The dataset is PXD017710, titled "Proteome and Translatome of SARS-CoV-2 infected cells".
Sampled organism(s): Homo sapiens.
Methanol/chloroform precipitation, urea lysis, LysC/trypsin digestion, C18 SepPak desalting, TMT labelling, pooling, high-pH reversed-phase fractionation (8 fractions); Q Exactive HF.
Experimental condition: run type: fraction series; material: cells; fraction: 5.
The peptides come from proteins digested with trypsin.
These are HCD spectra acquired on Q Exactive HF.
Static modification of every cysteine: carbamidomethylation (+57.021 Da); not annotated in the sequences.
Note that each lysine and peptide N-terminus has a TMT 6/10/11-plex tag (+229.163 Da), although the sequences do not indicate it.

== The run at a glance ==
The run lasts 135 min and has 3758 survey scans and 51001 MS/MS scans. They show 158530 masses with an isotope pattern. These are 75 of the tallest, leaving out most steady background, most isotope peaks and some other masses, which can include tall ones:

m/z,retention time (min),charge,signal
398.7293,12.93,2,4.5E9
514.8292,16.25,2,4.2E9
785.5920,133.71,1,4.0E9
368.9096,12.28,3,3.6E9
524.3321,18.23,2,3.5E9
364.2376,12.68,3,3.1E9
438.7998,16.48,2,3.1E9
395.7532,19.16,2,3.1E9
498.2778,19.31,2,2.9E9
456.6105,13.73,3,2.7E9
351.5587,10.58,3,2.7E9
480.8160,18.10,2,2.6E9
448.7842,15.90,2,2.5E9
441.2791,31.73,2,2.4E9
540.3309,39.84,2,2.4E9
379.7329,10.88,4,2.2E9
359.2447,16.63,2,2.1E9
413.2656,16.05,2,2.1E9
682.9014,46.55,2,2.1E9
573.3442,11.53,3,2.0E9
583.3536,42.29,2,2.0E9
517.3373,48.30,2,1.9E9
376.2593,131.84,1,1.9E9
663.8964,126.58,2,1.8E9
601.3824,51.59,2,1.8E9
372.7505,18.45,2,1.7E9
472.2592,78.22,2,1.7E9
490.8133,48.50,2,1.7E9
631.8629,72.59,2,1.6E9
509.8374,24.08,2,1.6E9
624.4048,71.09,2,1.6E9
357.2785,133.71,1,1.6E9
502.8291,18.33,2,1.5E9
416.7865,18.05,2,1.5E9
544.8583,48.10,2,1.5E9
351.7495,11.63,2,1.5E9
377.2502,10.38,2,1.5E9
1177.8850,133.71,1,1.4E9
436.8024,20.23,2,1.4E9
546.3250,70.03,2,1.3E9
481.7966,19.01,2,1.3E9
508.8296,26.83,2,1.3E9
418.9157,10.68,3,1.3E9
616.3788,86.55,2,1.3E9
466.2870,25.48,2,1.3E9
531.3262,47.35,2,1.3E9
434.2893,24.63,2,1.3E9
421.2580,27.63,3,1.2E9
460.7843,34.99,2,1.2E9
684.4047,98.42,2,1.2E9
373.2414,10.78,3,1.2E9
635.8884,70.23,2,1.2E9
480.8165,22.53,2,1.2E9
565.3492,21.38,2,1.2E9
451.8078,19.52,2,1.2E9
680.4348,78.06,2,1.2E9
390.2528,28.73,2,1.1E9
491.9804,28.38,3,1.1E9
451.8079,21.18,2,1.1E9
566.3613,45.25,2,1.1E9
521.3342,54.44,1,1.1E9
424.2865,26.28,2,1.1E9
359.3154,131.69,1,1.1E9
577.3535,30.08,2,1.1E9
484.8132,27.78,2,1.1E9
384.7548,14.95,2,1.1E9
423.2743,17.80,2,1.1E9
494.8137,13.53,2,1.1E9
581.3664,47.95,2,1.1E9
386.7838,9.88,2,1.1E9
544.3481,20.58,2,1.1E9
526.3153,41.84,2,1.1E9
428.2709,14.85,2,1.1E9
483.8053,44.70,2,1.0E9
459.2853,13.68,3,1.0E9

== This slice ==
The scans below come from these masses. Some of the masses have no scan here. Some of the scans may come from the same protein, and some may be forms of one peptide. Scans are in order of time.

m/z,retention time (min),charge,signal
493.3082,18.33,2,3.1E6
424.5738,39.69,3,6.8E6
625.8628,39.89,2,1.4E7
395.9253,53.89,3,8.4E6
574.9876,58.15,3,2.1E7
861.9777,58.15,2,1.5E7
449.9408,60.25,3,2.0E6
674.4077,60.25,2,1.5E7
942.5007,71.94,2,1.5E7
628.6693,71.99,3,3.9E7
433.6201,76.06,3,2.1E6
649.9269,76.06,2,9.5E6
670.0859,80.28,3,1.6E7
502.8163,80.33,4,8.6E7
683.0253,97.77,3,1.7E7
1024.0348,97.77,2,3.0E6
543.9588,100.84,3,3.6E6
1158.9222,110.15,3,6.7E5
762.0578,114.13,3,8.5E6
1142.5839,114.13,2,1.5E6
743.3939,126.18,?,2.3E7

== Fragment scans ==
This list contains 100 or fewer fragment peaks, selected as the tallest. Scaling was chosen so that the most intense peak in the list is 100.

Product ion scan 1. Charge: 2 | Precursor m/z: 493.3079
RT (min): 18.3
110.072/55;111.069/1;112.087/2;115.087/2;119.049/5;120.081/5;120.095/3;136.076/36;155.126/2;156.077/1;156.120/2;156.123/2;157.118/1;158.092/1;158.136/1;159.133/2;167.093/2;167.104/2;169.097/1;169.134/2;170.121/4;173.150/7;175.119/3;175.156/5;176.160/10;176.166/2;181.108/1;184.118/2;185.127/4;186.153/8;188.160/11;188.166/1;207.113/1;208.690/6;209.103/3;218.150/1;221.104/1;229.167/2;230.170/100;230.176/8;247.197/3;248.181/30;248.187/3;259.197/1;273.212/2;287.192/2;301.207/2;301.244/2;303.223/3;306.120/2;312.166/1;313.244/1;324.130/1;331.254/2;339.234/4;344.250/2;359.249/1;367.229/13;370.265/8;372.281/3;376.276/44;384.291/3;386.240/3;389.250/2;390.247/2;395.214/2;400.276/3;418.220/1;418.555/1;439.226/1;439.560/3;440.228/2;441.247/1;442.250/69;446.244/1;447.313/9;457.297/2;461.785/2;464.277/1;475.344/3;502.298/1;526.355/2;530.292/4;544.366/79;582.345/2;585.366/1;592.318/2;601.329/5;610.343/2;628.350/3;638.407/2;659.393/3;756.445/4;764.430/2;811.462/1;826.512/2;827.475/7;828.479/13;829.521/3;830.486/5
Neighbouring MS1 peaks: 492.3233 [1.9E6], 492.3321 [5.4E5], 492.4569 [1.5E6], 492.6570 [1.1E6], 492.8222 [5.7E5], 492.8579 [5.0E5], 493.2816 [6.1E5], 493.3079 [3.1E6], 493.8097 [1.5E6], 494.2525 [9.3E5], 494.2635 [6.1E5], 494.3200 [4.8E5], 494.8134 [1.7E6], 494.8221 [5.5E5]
Ranked matches: unassigned

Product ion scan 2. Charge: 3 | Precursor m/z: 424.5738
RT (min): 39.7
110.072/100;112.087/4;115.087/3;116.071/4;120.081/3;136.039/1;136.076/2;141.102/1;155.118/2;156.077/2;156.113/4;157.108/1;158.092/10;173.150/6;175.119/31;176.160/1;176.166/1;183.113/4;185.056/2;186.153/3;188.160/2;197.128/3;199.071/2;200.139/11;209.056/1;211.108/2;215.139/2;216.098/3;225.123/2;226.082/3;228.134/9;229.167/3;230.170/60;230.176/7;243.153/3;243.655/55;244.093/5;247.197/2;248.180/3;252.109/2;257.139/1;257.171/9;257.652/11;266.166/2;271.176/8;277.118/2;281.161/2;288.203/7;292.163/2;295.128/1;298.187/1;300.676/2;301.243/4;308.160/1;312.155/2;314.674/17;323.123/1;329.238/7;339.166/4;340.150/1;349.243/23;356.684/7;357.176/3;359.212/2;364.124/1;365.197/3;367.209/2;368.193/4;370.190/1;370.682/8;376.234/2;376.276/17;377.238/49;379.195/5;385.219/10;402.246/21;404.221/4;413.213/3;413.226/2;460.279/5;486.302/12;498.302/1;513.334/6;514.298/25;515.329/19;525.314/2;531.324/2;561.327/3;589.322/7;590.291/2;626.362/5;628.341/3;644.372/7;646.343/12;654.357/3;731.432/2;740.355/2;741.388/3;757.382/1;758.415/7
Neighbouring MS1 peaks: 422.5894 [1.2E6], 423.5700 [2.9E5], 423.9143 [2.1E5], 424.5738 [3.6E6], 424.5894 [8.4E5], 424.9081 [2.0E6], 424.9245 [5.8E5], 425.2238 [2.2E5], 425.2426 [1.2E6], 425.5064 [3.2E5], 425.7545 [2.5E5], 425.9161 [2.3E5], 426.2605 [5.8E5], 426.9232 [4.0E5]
Ranked matches:
1. FHNELNLR (confidence 99%)
Assigned peaks: immonium H (110.072) | immonium R-NH3 (112.087) | immonium F (120.081) | y1-H2O (157.108) | y1-NH3 (158.092) | y1 (175.119) | internal LN-CO (200.139) | internal NE-CO (216.098) | internal NE-H2O (226.082) | internal LN (228.134) | cleaved tag (230.170) | internal NE (244.093) | internal HN (252.109) | b2²⁺ (257.652) | y2-NH3 (271.176) | y2 (288.203) | b3²⁺ (314.674) | internal NEL-H2O (339.166) | a1 (349.243) | internal NEL (357.176) | b4-H2O²⁺ (370.190) | b4-NH3²⁺ (370.682) | b1 (377.238) | b4²⁺ (379.195) | y3-NH3 (385.219) | y3 (402.246) | a2 (486.302) | y4-NH3 (498.302) | b2 (514.298) | y4 (515.329) | y5-H2O (626.362) | b3 (628.341) | y5 (644.372) | b4-NH3 (740.355) | y6-NH3 (741.388) | b4 (757.382) | y6 (758.415)

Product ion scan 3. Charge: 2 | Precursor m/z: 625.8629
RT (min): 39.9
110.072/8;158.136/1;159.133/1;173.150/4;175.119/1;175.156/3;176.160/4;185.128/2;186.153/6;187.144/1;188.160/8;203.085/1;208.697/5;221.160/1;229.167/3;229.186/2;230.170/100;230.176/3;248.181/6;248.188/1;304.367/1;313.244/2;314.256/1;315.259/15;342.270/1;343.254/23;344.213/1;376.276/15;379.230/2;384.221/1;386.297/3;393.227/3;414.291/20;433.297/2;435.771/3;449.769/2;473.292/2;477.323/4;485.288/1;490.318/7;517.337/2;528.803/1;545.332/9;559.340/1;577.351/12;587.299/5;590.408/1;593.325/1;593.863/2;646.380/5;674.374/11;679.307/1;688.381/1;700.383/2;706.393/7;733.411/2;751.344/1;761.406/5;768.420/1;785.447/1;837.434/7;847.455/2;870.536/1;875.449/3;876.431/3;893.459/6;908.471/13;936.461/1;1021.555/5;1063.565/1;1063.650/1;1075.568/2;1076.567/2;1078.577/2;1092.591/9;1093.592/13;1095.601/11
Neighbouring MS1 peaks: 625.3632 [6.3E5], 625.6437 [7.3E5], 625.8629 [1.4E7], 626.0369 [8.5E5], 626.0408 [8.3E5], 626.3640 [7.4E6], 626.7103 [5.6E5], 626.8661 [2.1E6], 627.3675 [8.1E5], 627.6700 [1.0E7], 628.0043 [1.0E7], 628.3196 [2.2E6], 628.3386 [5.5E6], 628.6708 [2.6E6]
Ranked matches:
1. LAMESNK (confidence 99%)
Assigned peaks: cleaved tag (230.170) | a1 (315.259) | b1 (343.254) | y1 (376.276) | a2 (386.297) | b2 (414.291) | y2-NH3 (473.292) | y2 (490.318) | a3 (517.337) | b3 (545.332) | y3-H2O (559.340) | y3 (577.351) | a4 (646.380) | b4 (674.374) | y4-H2O (688.381) | y4 (706.393) | a5 (733.411) | b5 (761.406) | y5 (837.434) | a6 (847.455) | b6 (875.449) | y6 (908.471)

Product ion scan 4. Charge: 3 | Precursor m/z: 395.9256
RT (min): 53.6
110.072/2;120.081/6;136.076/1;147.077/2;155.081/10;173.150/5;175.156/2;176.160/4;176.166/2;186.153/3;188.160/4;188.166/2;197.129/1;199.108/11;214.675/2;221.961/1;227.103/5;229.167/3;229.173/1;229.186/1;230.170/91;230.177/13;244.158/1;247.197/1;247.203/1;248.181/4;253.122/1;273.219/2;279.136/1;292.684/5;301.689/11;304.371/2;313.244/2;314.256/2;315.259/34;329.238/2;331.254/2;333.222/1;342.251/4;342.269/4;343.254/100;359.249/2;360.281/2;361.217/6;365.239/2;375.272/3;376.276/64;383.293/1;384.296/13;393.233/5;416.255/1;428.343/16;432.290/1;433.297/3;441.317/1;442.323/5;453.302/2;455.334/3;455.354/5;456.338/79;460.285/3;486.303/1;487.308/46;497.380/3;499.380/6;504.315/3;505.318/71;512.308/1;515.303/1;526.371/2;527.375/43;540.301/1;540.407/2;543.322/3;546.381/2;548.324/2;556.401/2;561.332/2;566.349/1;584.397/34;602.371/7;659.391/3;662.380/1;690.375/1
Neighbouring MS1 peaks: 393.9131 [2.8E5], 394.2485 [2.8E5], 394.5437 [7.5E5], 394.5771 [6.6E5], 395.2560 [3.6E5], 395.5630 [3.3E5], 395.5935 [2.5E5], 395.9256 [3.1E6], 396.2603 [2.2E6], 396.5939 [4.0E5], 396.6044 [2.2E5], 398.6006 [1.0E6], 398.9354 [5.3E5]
Ranked matches:
1. LIAGPEK (confidence 99%)
Assigned peaks: internal GP (155.081) | internal PE-CO (199.108) | internal PE (227.103) | cleaved tag (230.170) | y2-H2O²⁺ (244.158) | y3-H2O²⁺ (292.684) | y3²⁺ (301.689) | a1 (315.259) | b1 (343.254) | y1-NH3 (359.249) | y1 (376.276) | a2 (428.343) | b2 (456.338) | y2-H2O (487.308) | a3 (499.380) | y2 (505.318) | b3 (527.375) | a4 (556.401) | b4 (584.397) | y3 (602.371) | y4 (659.391)

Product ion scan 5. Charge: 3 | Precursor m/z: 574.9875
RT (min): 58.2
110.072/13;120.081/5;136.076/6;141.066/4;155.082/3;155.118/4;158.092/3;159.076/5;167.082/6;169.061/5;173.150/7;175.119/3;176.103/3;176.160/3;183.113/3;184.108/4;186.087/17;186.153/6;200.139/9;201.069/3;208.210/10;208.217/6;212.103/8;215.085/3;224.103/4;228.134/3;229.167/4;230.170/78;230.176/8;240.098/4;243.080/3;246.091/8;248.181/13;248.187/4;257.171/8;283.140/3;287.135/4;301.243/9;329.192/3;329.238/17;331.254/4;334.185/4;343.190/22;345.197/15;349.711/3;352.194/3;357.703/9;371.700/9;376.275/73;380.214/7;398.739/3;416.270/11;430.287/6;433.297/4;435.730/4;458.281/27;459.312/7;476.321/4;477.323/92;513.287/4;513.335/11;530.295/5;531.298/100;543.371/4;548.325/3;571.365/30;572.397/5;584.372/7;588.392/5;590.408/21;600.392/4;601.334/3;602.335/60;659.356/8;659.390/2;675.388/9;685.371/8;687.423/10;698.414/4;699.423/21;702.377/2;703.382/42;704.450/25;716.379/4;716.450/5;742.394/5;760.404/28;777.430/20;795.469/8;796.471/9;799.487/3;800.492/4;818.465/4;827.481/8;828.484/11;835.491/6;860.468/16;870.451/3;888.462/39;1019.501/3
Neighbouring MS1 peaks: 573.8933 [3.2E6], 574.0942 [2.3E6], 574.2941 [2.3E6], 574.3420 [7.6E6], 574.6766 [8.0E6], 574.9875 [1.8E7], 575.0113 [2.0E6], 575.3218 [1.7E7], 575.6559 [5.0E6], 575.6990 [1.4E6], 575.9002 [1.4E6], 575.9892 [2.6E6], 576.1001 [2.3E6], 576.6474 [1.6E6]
Ranked matches:
1. VSDATGQMNLTK (confidence 99%)
Assigned peaks: internal TG-H2O (141.066) | internal GQ-CO (158.092) | internal TG (159.076) | internal GQ (186.087) | internal NL-CO (200.139) | internal NL (228.134) | cleaved tag (230.170) | internal MN (246.091) | internal TGQ (287.135) | a1 (301.243) | b1 (329.238) | y1 (376.275) | b2 (416.270) | y2-H2O (459.312) | y2 (477.323) | b3-H2O (513.287) | b3 (531.298) | y3-H2O (572.397) | y3 (590.408) | b4 (602.335) | a5 (675.388) | b5-H2O (685.371) | y4-NH3 (687.423) | b5 (703.382) | y4 (704.450) | b6-H2O (742.394) | b6 (760.404) | y5-NH3 (818.465) | y5 (835.491) | a7 (860.468) | b7-H2O (870.451) | b7 (888.462) | b8 (1019.501)

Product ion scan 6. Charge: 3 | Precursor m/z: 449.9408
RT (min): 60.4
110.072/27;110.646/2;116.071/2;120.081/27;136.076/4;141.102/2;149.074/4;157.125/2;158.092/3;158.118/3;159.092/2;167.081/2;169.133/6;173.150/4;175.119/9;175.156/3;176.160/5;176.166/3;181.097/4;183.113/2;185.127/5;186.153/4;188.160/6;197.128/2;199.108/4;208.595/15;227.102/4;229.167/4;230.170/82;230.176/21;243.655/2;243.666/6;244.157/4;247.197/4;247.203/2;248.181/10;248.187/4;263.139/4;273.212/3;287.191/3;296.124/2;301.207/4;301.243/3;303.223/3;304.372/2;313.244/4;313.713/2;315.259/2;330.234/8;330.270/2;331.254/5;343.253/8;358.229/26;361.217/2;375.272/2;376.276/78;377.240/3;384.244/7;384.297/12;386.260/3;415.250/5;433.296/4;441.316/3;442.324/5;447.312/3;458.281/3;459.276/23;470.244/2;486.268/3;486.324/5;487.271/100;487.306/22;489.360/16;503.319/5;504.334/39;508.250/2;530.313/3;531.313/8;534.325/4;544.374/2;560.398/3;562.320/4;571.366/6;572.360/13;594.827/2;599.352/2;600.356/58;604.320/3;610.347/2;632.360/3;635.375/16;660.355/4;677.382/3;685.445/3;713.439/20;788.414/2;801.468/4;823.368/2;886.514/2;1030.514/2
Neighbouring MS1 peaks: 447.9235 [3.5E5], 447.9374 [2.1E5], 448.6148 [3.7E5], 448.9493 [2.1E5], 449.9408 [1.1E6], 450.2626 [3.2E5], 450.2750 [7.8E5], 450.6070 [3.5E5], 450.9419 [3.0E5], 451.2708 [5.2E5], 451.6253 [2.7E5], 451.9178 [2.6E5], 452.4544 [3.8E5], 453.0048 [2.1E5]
Ranked matches:
1. QELLMQK (confidence 98%)
Assigned peaks: cleaved tag (230.170) | y2-NH3²⁺ (244.157) | a1 (330.234) | b1 (358.229) | y1 (376.276) | a2 (459.276) | b2-NH3 (470.244) | y2-H2O (486.324) | b2 (487.271) | y2-NH3 (487.306) | y2 (504.334) | a3 (572.360) | b3 (600.356) | y3 (635.375) | a4 (685.445) | b4 (713.439)

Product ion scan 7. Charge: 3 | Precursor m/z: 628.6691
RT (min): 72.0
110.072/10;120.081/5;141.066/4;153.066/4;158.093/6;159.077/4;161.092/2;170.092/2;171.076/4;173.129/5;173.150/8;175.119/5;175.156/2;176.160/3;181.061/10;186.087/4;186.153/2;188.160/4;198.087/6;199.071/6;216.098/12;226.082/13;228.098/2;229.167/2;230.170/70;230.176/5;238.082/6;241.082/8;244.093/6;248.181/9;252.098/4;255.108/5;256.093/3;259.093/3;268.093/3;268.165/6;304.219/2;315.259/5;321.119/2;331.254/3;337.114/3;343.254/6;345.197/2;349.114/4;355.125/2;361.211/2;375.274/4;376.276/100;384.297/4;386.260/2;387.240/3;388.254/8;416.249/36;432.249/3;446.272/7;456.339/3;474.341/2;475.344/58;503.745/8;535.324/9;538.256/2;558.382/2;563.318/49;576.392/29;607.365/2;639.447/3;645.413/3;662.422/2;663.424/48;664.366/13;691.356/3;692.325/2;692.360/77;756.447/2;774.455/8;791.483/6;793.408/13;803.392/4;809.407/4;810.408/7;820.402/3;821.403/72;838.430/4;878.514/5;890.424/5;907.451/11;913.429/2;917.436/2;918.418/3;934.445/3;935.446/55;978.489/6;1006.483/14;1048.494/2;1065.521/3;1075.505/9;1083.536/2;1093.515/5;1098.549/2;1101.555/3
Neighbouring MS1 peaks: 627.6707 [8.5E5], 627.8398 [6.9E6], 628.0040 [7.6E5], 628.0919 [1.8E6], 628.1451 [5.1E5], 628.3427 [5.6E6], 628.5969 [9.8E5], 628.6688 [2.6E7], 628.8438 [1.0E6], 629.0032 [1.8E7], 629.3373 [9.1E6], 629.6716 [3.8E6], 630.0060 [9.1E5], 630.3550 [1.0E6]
Ranked matches:
1. WFEENASQSTVK (confidence 99%)
Assigned peaks: immonium F (120.081) | internal AS-H2O (141.066) | internal NA-CO (158.093) | internal AS (159.077) | internal NA (186.087) | internal SQ-H2O (198.087) | internal SQ (216.098) | internal EN-H2O (226.082) | cleaved tag (230.170) | internal EE-H2O (241.082) | internal EN (244.093) | internal EE (259.093) | y1 (376.276) | y5-H2O²⁺ (387.240) | a1 (388.254) | b1 (416.249) | y2 (475.344) | a2 (535.324) | y3-H2O (558.382) | b2 (563.318) | y3 (576.392) | y4-H2O (645.413) | y4 (663.424) | a3 (664.366) | b3 (692.360) | y5-NH3 (774.455) | y5 (791.483) | a4 (793.408) | b4-H2O (803.392) | b4 (821.403) | y6 (878.514) | a5 (907.451) | b5-H2O (917.436) | b5-NH3 (918.418) | b5 (935.446) | a6 (978.489) | b6 (1006.483) | a7 (1065.521) | b7-H2O (1075.505) | b7 (1093.515)

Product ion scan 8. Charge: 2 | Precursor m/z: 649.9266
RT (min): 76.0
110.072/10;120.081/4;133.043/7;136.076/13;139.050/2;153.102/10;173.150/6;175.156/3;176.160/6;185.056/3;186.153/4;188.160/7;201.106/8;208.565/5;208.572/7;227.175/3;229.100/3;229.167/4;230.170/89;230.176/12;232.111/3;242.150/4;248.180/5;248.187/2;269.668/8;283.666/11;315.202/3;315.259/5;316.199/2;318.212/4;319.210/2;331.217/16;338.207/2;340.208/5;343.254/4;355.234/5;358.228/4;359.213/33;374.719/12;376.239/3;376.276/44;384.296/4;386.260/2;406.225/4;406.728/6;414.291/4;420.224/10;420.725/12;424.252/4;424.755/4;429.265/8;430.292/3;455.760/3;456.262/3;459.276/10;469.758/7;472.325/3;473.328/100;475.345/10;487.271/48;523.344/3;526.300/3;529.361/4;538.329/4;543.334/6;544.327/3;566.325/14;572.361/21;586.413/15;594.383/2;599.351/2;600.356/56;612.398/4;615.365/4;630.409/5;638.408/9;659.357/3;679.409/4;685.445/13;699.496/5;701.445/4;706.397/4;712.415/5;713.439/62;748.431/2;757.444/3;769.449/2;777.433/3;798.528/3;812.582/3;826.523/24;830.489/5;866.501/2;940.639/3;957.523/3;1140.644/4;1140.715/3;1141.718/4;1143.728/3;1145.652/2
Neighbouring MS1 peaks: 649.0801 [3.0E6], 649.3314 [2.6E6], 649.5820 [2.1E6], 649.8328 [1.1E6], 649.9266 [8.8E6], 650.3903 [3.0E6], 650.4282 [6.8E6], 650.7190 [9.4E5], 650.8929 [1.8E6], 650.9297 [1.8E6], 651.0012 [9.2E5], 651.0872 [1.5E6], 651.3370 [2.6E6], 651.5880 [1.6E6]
Ranked matches:
1. EQLLLPK (confidence 99%)
Assigned peaks: internal LL (227.175) | cleaved tag (230.170) | internal QL (242.150) | a1 (331.217) | internal QLL (355.234) | b1 (359.213) | y1 (376.276) | a2 (459.276) | y2 (473.328) | b2 (487.271) | a3 (572.361) | y3 (586.413) | b3 (600.356) | a4 (685.445) | y4 (699.496) | b4 (713.439) | a5 (798.528) | y5 (812.582) | b5 (826.523) | y6 (940.639)
Probably mixed in: IAEYAFK (2+), giving b2 (414.291) | y2 (523.344) | b3 (543.334) | y3 (594.383) | b4 (706.397) | y4 (757.444) | b5 (777.433) | y6 (957.523)

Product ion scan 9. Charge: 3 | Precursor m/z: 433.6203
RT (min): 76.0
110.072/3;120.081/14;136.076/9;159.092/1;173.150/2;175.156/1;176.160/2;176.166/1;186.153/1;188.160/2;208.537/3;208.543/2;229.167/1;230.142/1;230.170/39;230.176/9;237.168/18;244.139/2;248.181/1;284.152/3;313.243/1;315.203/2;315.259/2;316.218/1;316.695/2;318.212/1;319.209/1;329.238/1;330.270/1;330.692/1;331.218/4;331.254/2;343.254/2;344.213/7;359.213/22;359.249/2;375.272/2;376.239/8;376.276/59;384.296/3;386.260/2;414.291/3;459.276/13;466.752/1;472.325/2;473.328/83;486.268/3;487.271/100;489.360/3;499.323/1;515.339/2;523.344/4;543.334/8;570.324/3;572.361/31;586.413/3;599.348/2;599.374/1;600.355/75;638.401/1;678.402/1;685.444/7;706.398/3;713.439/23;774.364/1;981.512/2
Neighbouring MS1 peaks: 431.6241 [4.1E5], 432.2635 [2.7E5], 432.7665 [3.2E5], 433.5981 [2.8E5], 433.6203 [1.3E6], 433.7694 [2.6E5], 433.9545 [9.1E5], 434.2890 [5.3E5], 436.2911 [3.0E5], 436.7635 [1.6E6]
Same neutral mass as scan 8, in a different charge state and at about the same time. Recurring here: that scan's b1, b2, b3, b4, y1, y2 and y3.
Ranked matches:
1. EQLLLPK (confidence 99%)
Assigned peaks: cleaved tag (230.170) | y2²⁺ (237.168) | a1 (331.218) | b1 (359.213) | y1-NH3 (359.249) | y1 (376.276) | a2 (459.276) | y2 (473.328) | b2 (487.271) | a3 (572.361) | y3 (586.413) | b3 (600.355) | a4 (685.444) | b4 (713.439)

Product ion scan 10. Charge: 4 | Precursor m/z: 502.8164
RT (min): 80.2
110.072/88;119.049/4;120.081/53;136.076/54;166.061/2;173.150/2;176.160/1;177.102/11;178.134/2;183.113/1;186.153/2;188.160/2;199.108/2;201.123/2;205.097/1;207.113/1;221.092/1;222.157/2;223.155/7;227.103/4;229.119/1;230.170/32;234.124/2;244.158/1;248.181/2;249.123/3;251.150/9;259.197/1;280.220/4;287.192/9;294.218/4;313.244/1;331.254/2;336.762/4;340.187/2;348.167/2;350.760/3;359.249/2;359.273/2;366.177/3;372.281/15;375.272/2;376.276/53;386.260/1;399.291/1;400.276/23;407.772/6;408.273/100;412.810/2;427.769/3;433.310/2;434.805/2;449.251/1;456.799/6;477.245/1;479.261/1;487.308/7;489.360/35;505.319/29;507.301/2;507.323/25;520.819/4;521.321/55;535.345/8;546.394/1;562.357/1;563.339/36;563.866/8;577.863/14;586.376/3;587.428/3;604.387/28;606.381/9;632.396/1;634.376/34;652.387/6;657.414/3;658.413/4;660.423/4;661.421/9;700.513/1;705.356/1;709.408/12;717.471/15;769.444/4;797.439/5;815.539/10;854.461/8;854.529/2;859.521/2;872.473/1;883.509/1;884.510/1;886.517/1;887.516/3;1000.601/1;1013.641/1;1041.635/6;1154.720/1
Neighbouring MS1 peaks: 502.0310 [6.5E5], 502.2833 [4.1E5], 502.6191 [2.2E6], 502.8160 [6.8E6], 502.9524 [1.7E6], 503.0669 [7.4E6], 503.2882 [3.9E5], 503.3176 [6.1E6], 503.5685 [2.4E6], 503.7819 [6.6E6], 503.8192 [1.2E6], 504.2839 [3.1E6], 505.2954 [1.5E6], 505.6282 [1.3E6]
Ranked matches:
1. KLDPELHLDIK (confidence 99%)
Assigned peaks: immonium H (110.072) | internal PE-CO (199.108) | internal LD-CO (201.123) | internal LH-CO (223.155) | internal PE (227.103) | internal LD (229.119) | cleaved tag (230.170) | internal LH (251.150) | b1²⁺ (294.218) | internal PEL (340.187) | b2²⁺ (350.760) | y1-NH3 (359.249) | internal HLD (366.177) | y1 (376.276) | b3²⁺ (408.273) | y5²⁺ (427.769) | b4²⁺ (456.799) | internal PELH (477.245) | internal LHLD (479.261) | y2 (489.360) | b9³⁺ (507.301) | b5²⁺ (521.321) | b6²⁺ (577.863) | y3-H2O (586.376) | b1 (587.428) | y3 (604.387) | b2 (700.513) | internal PELHLD (705.356) | y4 (717.471) | b3 (815.539) | y5 (854.529) | a5 (1013.641) | b5 (1041.635) | b6 (1154.720)

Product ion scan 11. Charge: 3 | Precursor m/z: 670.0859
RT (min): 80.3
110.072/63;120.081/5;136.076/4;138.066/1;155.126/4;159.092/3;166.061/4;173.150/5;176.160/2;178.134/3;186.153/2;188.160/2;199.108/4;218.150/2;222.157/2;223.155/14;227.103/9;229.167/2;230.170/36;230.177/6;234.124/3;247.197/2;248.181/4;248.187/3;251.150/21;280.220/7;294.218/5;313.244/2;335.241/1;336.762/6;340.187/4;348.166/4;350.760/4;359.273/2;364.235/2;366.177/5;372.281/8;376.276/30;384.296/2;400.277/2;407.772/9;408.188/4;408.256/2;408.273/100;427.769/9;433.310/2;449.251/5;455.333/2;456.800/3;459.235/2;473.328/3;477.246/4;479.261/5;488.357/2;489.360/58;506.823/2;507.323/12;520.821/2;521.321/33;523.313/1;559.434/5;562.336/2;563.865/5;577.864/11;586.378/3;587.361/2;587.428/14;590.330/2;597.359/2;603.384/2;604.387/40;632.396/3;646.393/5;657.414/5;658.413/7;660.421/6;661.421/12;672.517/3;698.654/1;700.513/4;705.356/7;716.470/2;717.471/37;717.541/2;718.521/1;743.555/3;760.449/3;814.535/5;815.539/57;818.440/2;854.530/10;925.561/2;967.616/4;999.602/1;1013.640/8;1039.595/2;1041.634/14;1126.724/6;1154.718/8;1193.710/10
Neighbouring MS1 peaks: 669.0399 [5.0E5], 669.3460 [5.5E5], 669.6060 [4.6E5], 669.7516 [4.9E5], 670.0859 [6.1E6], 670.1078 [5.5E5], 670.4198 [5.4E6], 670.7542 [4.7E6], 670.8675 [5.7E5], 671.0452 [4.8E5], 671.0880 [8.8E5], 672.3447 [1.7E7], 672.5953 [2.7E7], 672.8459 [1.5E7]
The same neutral mass as scan 10, in a different charge state and at about the same time. Shared peaks include scan 10's b6, b6²⁺, y1, y2, y3, y4, y5 and y5²⁺.
Ranked matches:
1. KLDPELHLDIK (confidence 99%)
Assigned peaks: immonium H (110.072) | internal PE-CO (199.108) | internal LH-CO (223.155) | internal PE (227.103) | cleaved tag (230.170) | internal LH (251.150) | b1²⁺ (294.218) | internal PEL (340.187) | b2²⁺ (350.760) | internal LHL (364.235) | internal HLD (366.177) | y1 (376.276) | b3²⁺ (408.273) | y5²⁺ (427.769) | b4²⁺ (456.800) | internal PELH (477.246) | internal LHLD (479.261) | y2 (489.360) | b5²⁺ (521.321) | a1 (559.434) | b6²⁺ (577.864) | y3-H2O (586.378) | y3-NH3 (587.361) | b1 (587.428) | internal PELHL (590.330) | y8²⁺ (597.359) | y3 (604.387) | b7²⁺ (646.393) | a2 (672.517) | b2 (700.513) | internal PELHLD (705.356) | y4 (717.471) | b9²⁺ (760.449) | b3 (815.539) | y5 (854.530) | y6 (967.616) | a5 (1013.640) | b5 (1041.634) | a6 (1126.724) | b6 (1154.718) | y8 (1193.710)

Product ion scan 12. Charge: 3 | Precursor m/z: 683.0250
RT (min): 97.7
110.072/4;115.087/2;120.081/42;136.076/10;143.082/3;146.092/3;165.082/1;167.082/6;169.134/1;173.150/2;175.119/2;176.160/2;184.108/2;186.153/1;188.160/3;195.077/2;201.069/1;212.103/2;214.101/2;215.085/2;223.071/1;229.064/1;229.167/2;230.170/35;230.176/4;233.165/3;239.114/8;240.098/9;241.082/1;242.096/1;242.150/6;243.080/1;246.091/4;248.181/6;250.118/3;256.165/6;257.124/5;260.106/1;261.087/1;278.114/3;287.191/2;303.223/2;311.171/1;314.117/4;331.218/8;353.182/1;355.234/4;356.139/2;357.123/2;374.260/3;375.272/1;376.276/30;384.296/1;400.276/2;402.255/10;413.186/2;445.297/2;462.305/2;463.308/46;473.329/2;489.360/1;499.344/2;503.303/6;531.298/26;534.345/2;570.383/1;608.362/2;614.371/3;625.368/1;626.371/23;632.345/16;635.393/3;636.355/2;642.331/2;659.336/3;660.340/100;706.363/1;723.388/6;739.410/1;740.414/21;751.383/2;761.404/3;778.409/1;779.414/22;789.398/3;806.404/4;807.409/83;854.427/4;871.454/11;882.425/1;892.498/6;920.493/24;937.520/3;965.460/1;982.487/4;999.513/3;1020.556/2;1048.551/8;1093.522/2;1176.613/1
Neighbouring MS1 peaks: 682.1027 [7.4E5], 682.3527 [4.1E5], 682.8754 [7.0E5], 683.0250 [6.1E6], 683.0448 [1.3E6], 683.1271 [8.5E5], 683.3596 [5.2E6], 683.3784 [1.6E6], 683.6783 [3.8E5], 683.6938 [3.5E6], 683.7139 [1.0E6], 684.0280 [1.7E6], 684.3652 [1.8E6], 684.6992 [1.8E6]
Ranked matches:
1. TAEEFLQQMNYSK (confidence 99%)
Assigned peaks: immonium F (120.081) | immonium Y (136.076) | cleaved tag (230.170) | internal LQ (242.150) | internal MN (246.091) | internal NY-CO (250.118) | internal QQ (257.124) | internal QM (260.106) | internal NY (278.114) | a1 (303.223) | b1 (331.218) | a2 (374.260) | y1 (376.276) | b2 (402.255) | y2-H2O (445.297) | y2 (463.308) | a3 (503.303) | b3 (531.298) | y3-H2O (608.362) | y3 (626.371) | a4 (632.345) | b4-H2O (642.331) | b4 (660.340) | y4-NH3 (723.388) | y4 (740.414) | a5 (779.414) | b5-H2O (789.398) | b5 (807.409) | y5-NH3 (854.427) | y5 (871.454) | a6 (892.498) | b6 (920.493) | y6-NH3 (982.487) | y6 (999.513) | a7 (1020.556) | b7 (1048.551) | b8 (1176.613)

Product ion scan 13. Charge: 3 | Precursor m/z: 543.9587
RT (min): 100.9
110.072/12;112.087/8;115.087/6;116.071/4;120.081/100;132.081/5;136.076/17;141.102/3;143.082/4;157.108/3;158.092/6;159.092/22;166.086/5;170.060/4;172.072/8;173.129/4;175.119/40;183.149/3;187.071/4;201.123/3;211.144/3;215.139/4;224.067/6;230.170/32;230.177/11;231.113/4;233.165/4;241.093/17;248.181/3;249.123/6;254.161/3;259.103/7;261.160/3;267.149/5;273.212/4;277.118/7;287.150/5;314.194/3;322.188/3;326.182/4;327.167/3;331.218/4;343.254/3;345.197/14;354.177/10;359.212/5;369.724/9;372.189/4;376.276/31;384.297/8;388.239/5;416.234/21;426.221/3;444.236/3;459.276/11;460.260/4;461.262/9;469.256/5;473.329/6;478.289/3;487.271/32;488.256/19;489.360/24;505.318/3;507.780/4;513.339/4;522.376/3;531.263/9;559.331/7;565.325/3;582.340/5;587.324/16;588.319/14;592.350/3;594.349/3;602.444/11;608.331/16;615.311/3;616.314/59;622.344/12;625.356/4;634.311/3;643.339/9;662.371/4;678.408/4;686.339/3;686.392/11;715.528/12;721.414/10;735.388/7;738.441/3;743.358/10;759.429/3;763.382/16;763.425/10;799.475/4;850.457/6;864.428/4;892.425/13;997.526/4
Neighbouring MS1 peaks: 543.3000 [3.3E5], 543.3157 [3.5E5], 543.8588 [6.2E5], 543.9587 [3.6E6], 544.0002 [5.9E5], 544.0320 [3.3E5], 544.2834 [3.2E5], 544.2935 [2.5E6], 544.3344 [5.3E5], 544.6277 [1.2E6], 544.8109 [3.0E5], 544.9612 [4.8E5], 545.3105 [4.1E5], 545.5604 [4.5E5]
Ranked matches:
1. DAAEFELFFRR (confidence 99%)
Assigned peaks: immonium R-NH3 (112.087) | internal AA-CO (115.087) | immonium F (120.081) | internal AA (143.082) | y1-H2O (157.108) | y1-NH3 (158.092) | y1 (175.119) | cleaved tag (230.170) | internal LF-CO (233.165) | internal EF-CO (249.123) | internal LF (261.160) | internal EF (277.118) | y2-NH3 (314.194) | y2 (331.218) | b1 (345.197) | y5²⁺ (369.724) | a2 (388.239) | b2 (416.234) | a3 (459.276) | y3-NH3 (461.262) | b3-H2O (469.256) | y3 (478.289) | b3 (487.271) | y7²⁺ (507.780) | a4 (588.319) | y4-NH3 (608.331) | b4 (616.314) | y4 (625.356) | y10²⁺ (643.339) | y5-NH3 (721.414) | a5 (735.388) | y5 (738.441) | b5 (763.382) | y6-NH3 (850.457) | a6 (864.428) | b6 (892.425) | y7-NH3 (997.526)

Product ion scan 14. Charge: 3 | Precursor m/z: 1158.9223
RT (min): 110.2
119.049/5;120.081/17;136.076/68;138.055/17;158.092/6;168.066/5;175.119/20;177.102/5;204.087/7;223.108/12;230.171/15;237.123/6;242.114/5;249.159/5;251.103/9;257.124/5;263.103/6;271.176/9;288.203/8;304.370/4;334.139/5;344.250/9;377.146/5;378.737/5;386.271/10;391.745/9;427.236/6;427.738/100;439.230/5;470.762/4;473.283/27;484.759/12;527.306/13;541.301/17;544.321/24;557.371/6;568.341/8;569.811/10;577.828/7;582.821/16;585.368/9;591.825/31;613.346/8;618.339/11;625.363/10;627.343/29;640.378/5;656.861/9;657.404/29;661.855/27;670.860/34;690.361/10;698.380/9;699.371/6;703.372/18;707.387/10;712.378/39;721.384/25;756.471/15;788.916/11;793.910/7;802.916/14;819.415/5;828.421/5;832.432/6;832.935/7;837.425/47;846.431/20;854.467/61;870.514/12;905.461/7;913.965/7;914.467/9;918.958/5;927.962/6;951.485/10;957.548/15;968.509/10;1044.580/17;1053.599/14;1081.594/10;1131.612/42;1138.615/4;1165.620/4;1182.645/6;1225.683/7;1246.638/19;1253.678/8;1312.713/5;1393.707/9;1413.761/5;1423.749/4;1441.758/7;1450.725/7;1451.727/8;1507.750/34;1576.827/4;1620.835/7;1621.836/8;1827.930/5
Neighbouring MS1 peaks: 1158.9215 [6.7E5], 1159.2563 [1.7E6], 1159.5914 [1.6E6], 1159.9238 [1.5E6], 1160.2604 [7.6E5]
Ranked matches:
1. RAQGPDGGLTASTYSYLGGFDSSSNVLAGQLR (confidence 99%)
Assigned peaks: immonium F (120.081) | immonium Y (136.076) | y1-NH3 (158.092) | y1 (175.119) | internal YS-CO (223.108) | cleaved tag (230.171) | internal YS (251.103) | internal AQG (257.124) | internal FD (263.103) | y2-NH3 (271.176) | y2 (288.203) | internal GGFD (377.146) | y7²⁺ (378.737) | b1 (386.271) | b6²⁺ (427.738) | y9-NH3²⁺ (470.762) | y4 (473.283) | b8²⁺ (484.759) | b9²⁺ (541.301) | y5 (544.321) | a3 (557.371) | b3-NH3 (568.341) | b10-H2O²⁺ (582.821) | b3 (585.368) | b10²⁺ (591.825) | b11-H2O²⁺ (618.339) | b4-NH3 (625.363) | b11²⁺ (627.343) | y6-NH3 (640.378) | y6 (657.404) | b12-H2O²⁺ (661.855) | b12²⁺ (670.860) | b13-H2O²⁺ (712.378) | b13²⁺ (721.384) | y7 (756.471) | b14-H2O²⁺ (793.910) | b14²⁺ (802.916) | b15²⁺ (846.431) | b6 (854.467) | y8 (870.514) | b16-H2O²⁺ (918.958) | b16²⁺ (927.962) | b8-NH3 (951.485) | y9 (957.548) | b8 (968.509) | y10 (1044.580) | a9 (1053.599) | b9 (1081.594) | y11 (1131.612) | b10-NH3 (1165.620) | b10 (1182.645) | a11 (1225.683) | y12 (1246.638) | b11 (1253.678) | y13 (1393.707) | a13 (1413.761) | b13-H2O (1423.749) | b13 (1441.758) | y14 (1450.725) | y14 M+1 (1451.727) | y15 (1507.750) | y16 (1620.835) | y16 M+1 (1621.836)

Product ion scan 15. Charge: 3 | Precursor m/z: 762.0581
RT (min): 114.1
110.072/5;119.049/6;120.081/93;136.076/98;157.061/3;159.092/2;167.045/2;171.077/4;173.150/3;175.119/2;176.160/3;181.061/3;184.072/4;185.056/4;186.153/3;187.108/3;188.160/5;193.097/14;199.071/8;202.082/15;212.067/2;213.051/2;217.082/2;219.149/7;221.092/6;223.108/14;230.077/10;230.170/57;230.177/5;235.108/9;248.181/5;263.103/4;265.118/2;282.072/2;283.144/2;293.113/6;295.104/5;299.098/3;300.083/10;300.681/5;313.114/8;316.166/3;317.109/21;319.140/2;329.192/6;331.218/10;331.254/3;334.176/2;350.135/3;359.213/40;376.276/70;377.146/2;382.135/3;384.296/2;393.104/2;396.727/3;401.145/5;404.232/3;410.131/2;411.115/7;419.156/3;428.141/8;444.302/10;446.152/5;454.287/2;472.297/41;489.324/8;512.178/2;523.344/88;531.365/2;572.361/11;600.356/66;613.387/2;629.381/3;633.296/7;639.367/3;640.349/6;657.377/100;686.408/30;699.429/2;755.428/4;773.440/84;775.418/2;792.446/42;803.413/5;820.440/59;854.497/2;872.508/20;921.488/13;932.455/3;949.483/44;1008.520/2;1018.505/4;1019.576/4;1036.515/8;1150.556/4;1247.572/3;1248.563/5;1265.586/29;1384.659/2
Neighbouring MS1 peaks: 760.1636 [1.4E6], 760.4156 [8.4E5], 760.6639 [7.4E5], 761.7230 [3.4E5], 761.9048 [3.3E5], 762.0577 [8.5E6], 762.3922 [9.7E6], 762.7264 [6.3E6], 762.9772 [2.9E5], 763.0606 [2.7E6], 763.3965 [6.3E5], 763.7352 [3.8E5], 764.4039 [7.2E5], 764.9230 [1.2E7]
Ranked matches:
1. ELQGYESNDFVSYFK (confidence 99%)
Assigned peaks: immonium F (120.081) | immonium Y (136.076) | internal SN-H2O (184.072) | internal VS (187.108) | internal GY-CO (193.097) | internal ES-H2O (199.071) | internal SN (202.082) | internal ES (217.082) | internal GY (221.092) | internal ND (230.077) | cleaved tag (230.170) | internal DF-CO (235.108) | internal DF (263.103) | internal YE-CO (265.118) | internal YE (293.113) | internal SND-H2O (299.098) | internal FVS-H2O (316.166) | internal SND (317.109) | a1 (331.218) | internal FVS (334.176) | internal GYE (350.135) | b1 (359.213) | y1 (376.276) | internal NDF (377.146) | a2 (444.302) | internal ESND (446.152) | b2-H2O (454.287) | b2 (472.297) | y2 (523.344) | a3 (572.361) | b3 (600.356) | a4 (629.381) | b4-H2O (639.367) | b4-NH3 (640.349) | b4 (657.377) | y3 (686.408) | y4-H2O (755.428) | y4 (773.440) | a5 (792.446) | b5-NH3 (803.413) | b5 (820.440) | y5-H2O (854.497) | y5 (872.508) | a6 (921.488) | b6-NH3 (932.455) | b6 (949.483) | a7 (1008.520) | b7-H2O (1018.505) | y6 (1019.576) | b7 (1036.515) | b8 (1150.556) | b9-H2O (1247.572) | b9-NH3 (1248.563) | b9 (1265.586)

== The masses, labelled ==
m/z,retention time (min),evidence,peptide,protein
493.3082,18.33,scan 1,unknown,-
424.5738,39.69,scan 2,FHNELNLR,IPO8
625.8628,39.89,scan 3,LAMESNK,USH1C
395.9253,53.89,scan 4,LIAGPEK,NAPRT
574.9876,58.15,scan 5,VSDATGQMNLTK,CAPG
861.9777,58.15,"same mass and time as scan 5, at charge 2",VSDATGQMNLTK,CAPG
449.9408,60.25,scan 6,QELLMQK,USH1C
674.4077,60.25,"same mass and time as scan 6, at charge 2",QELLMQK,USH1C
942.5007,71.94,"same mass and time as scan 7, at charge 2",WFEENASQSTVK,ILF2
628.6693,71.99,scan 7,WFEENASQSTVK,ILF2
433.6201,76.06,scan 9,EQLLLPK,USH1C
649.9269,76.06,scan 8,EQLLLPK,USH1C
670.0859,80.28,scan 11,KLDPELHLDIK,ILF2
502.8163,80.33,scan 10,KLDPELHLDIK,ILF2
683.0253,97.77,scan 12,TAEEFLQQMNYSK,SCIN
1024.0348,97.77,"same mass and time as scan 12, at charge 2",TAEEFLQQMNYSK,SCIN
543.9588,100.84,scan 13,DAAEFELFFRR,NAPRT
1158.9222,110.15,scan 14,RAQGPDGGLTASTYSYLGGFDSSSNVLAGQLR,NAPRT
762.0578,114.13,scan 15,ELQGYESNDFVSYFK,SCIN
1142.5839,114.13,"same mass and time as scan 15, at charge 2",ELQGYESNDFVSYFK,SCIN
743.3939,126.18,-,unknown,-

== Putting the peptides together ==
- Scans 3, 6, 8 and 9: 3 peptides of Harmonin (USH1C, Q9Y6N9). These scans cover residues 315-321, 323-329 and 382-388 of its 552 residues.
- Scans 4, 13 and 14: 3 peptides of Nicotinate phosphoribosyltransferase (NAPRT, Q6XQN6). These scans cover residues 37-47, 157-163 and 172-203 of its 538 residues.
- Scans 7, 10 and 11: 2 peptides of Interleukin enhancer-binding factor 2 (ILF2, Q12905). These scans cover residues 186-196 and 210-221 of its 390 residues.
- Scans 12 and 15: 2 peptides of Scinderin (SCIN, Q9Y6U3). These scans cover residues 98-112 and 312-324 of its 715 residues.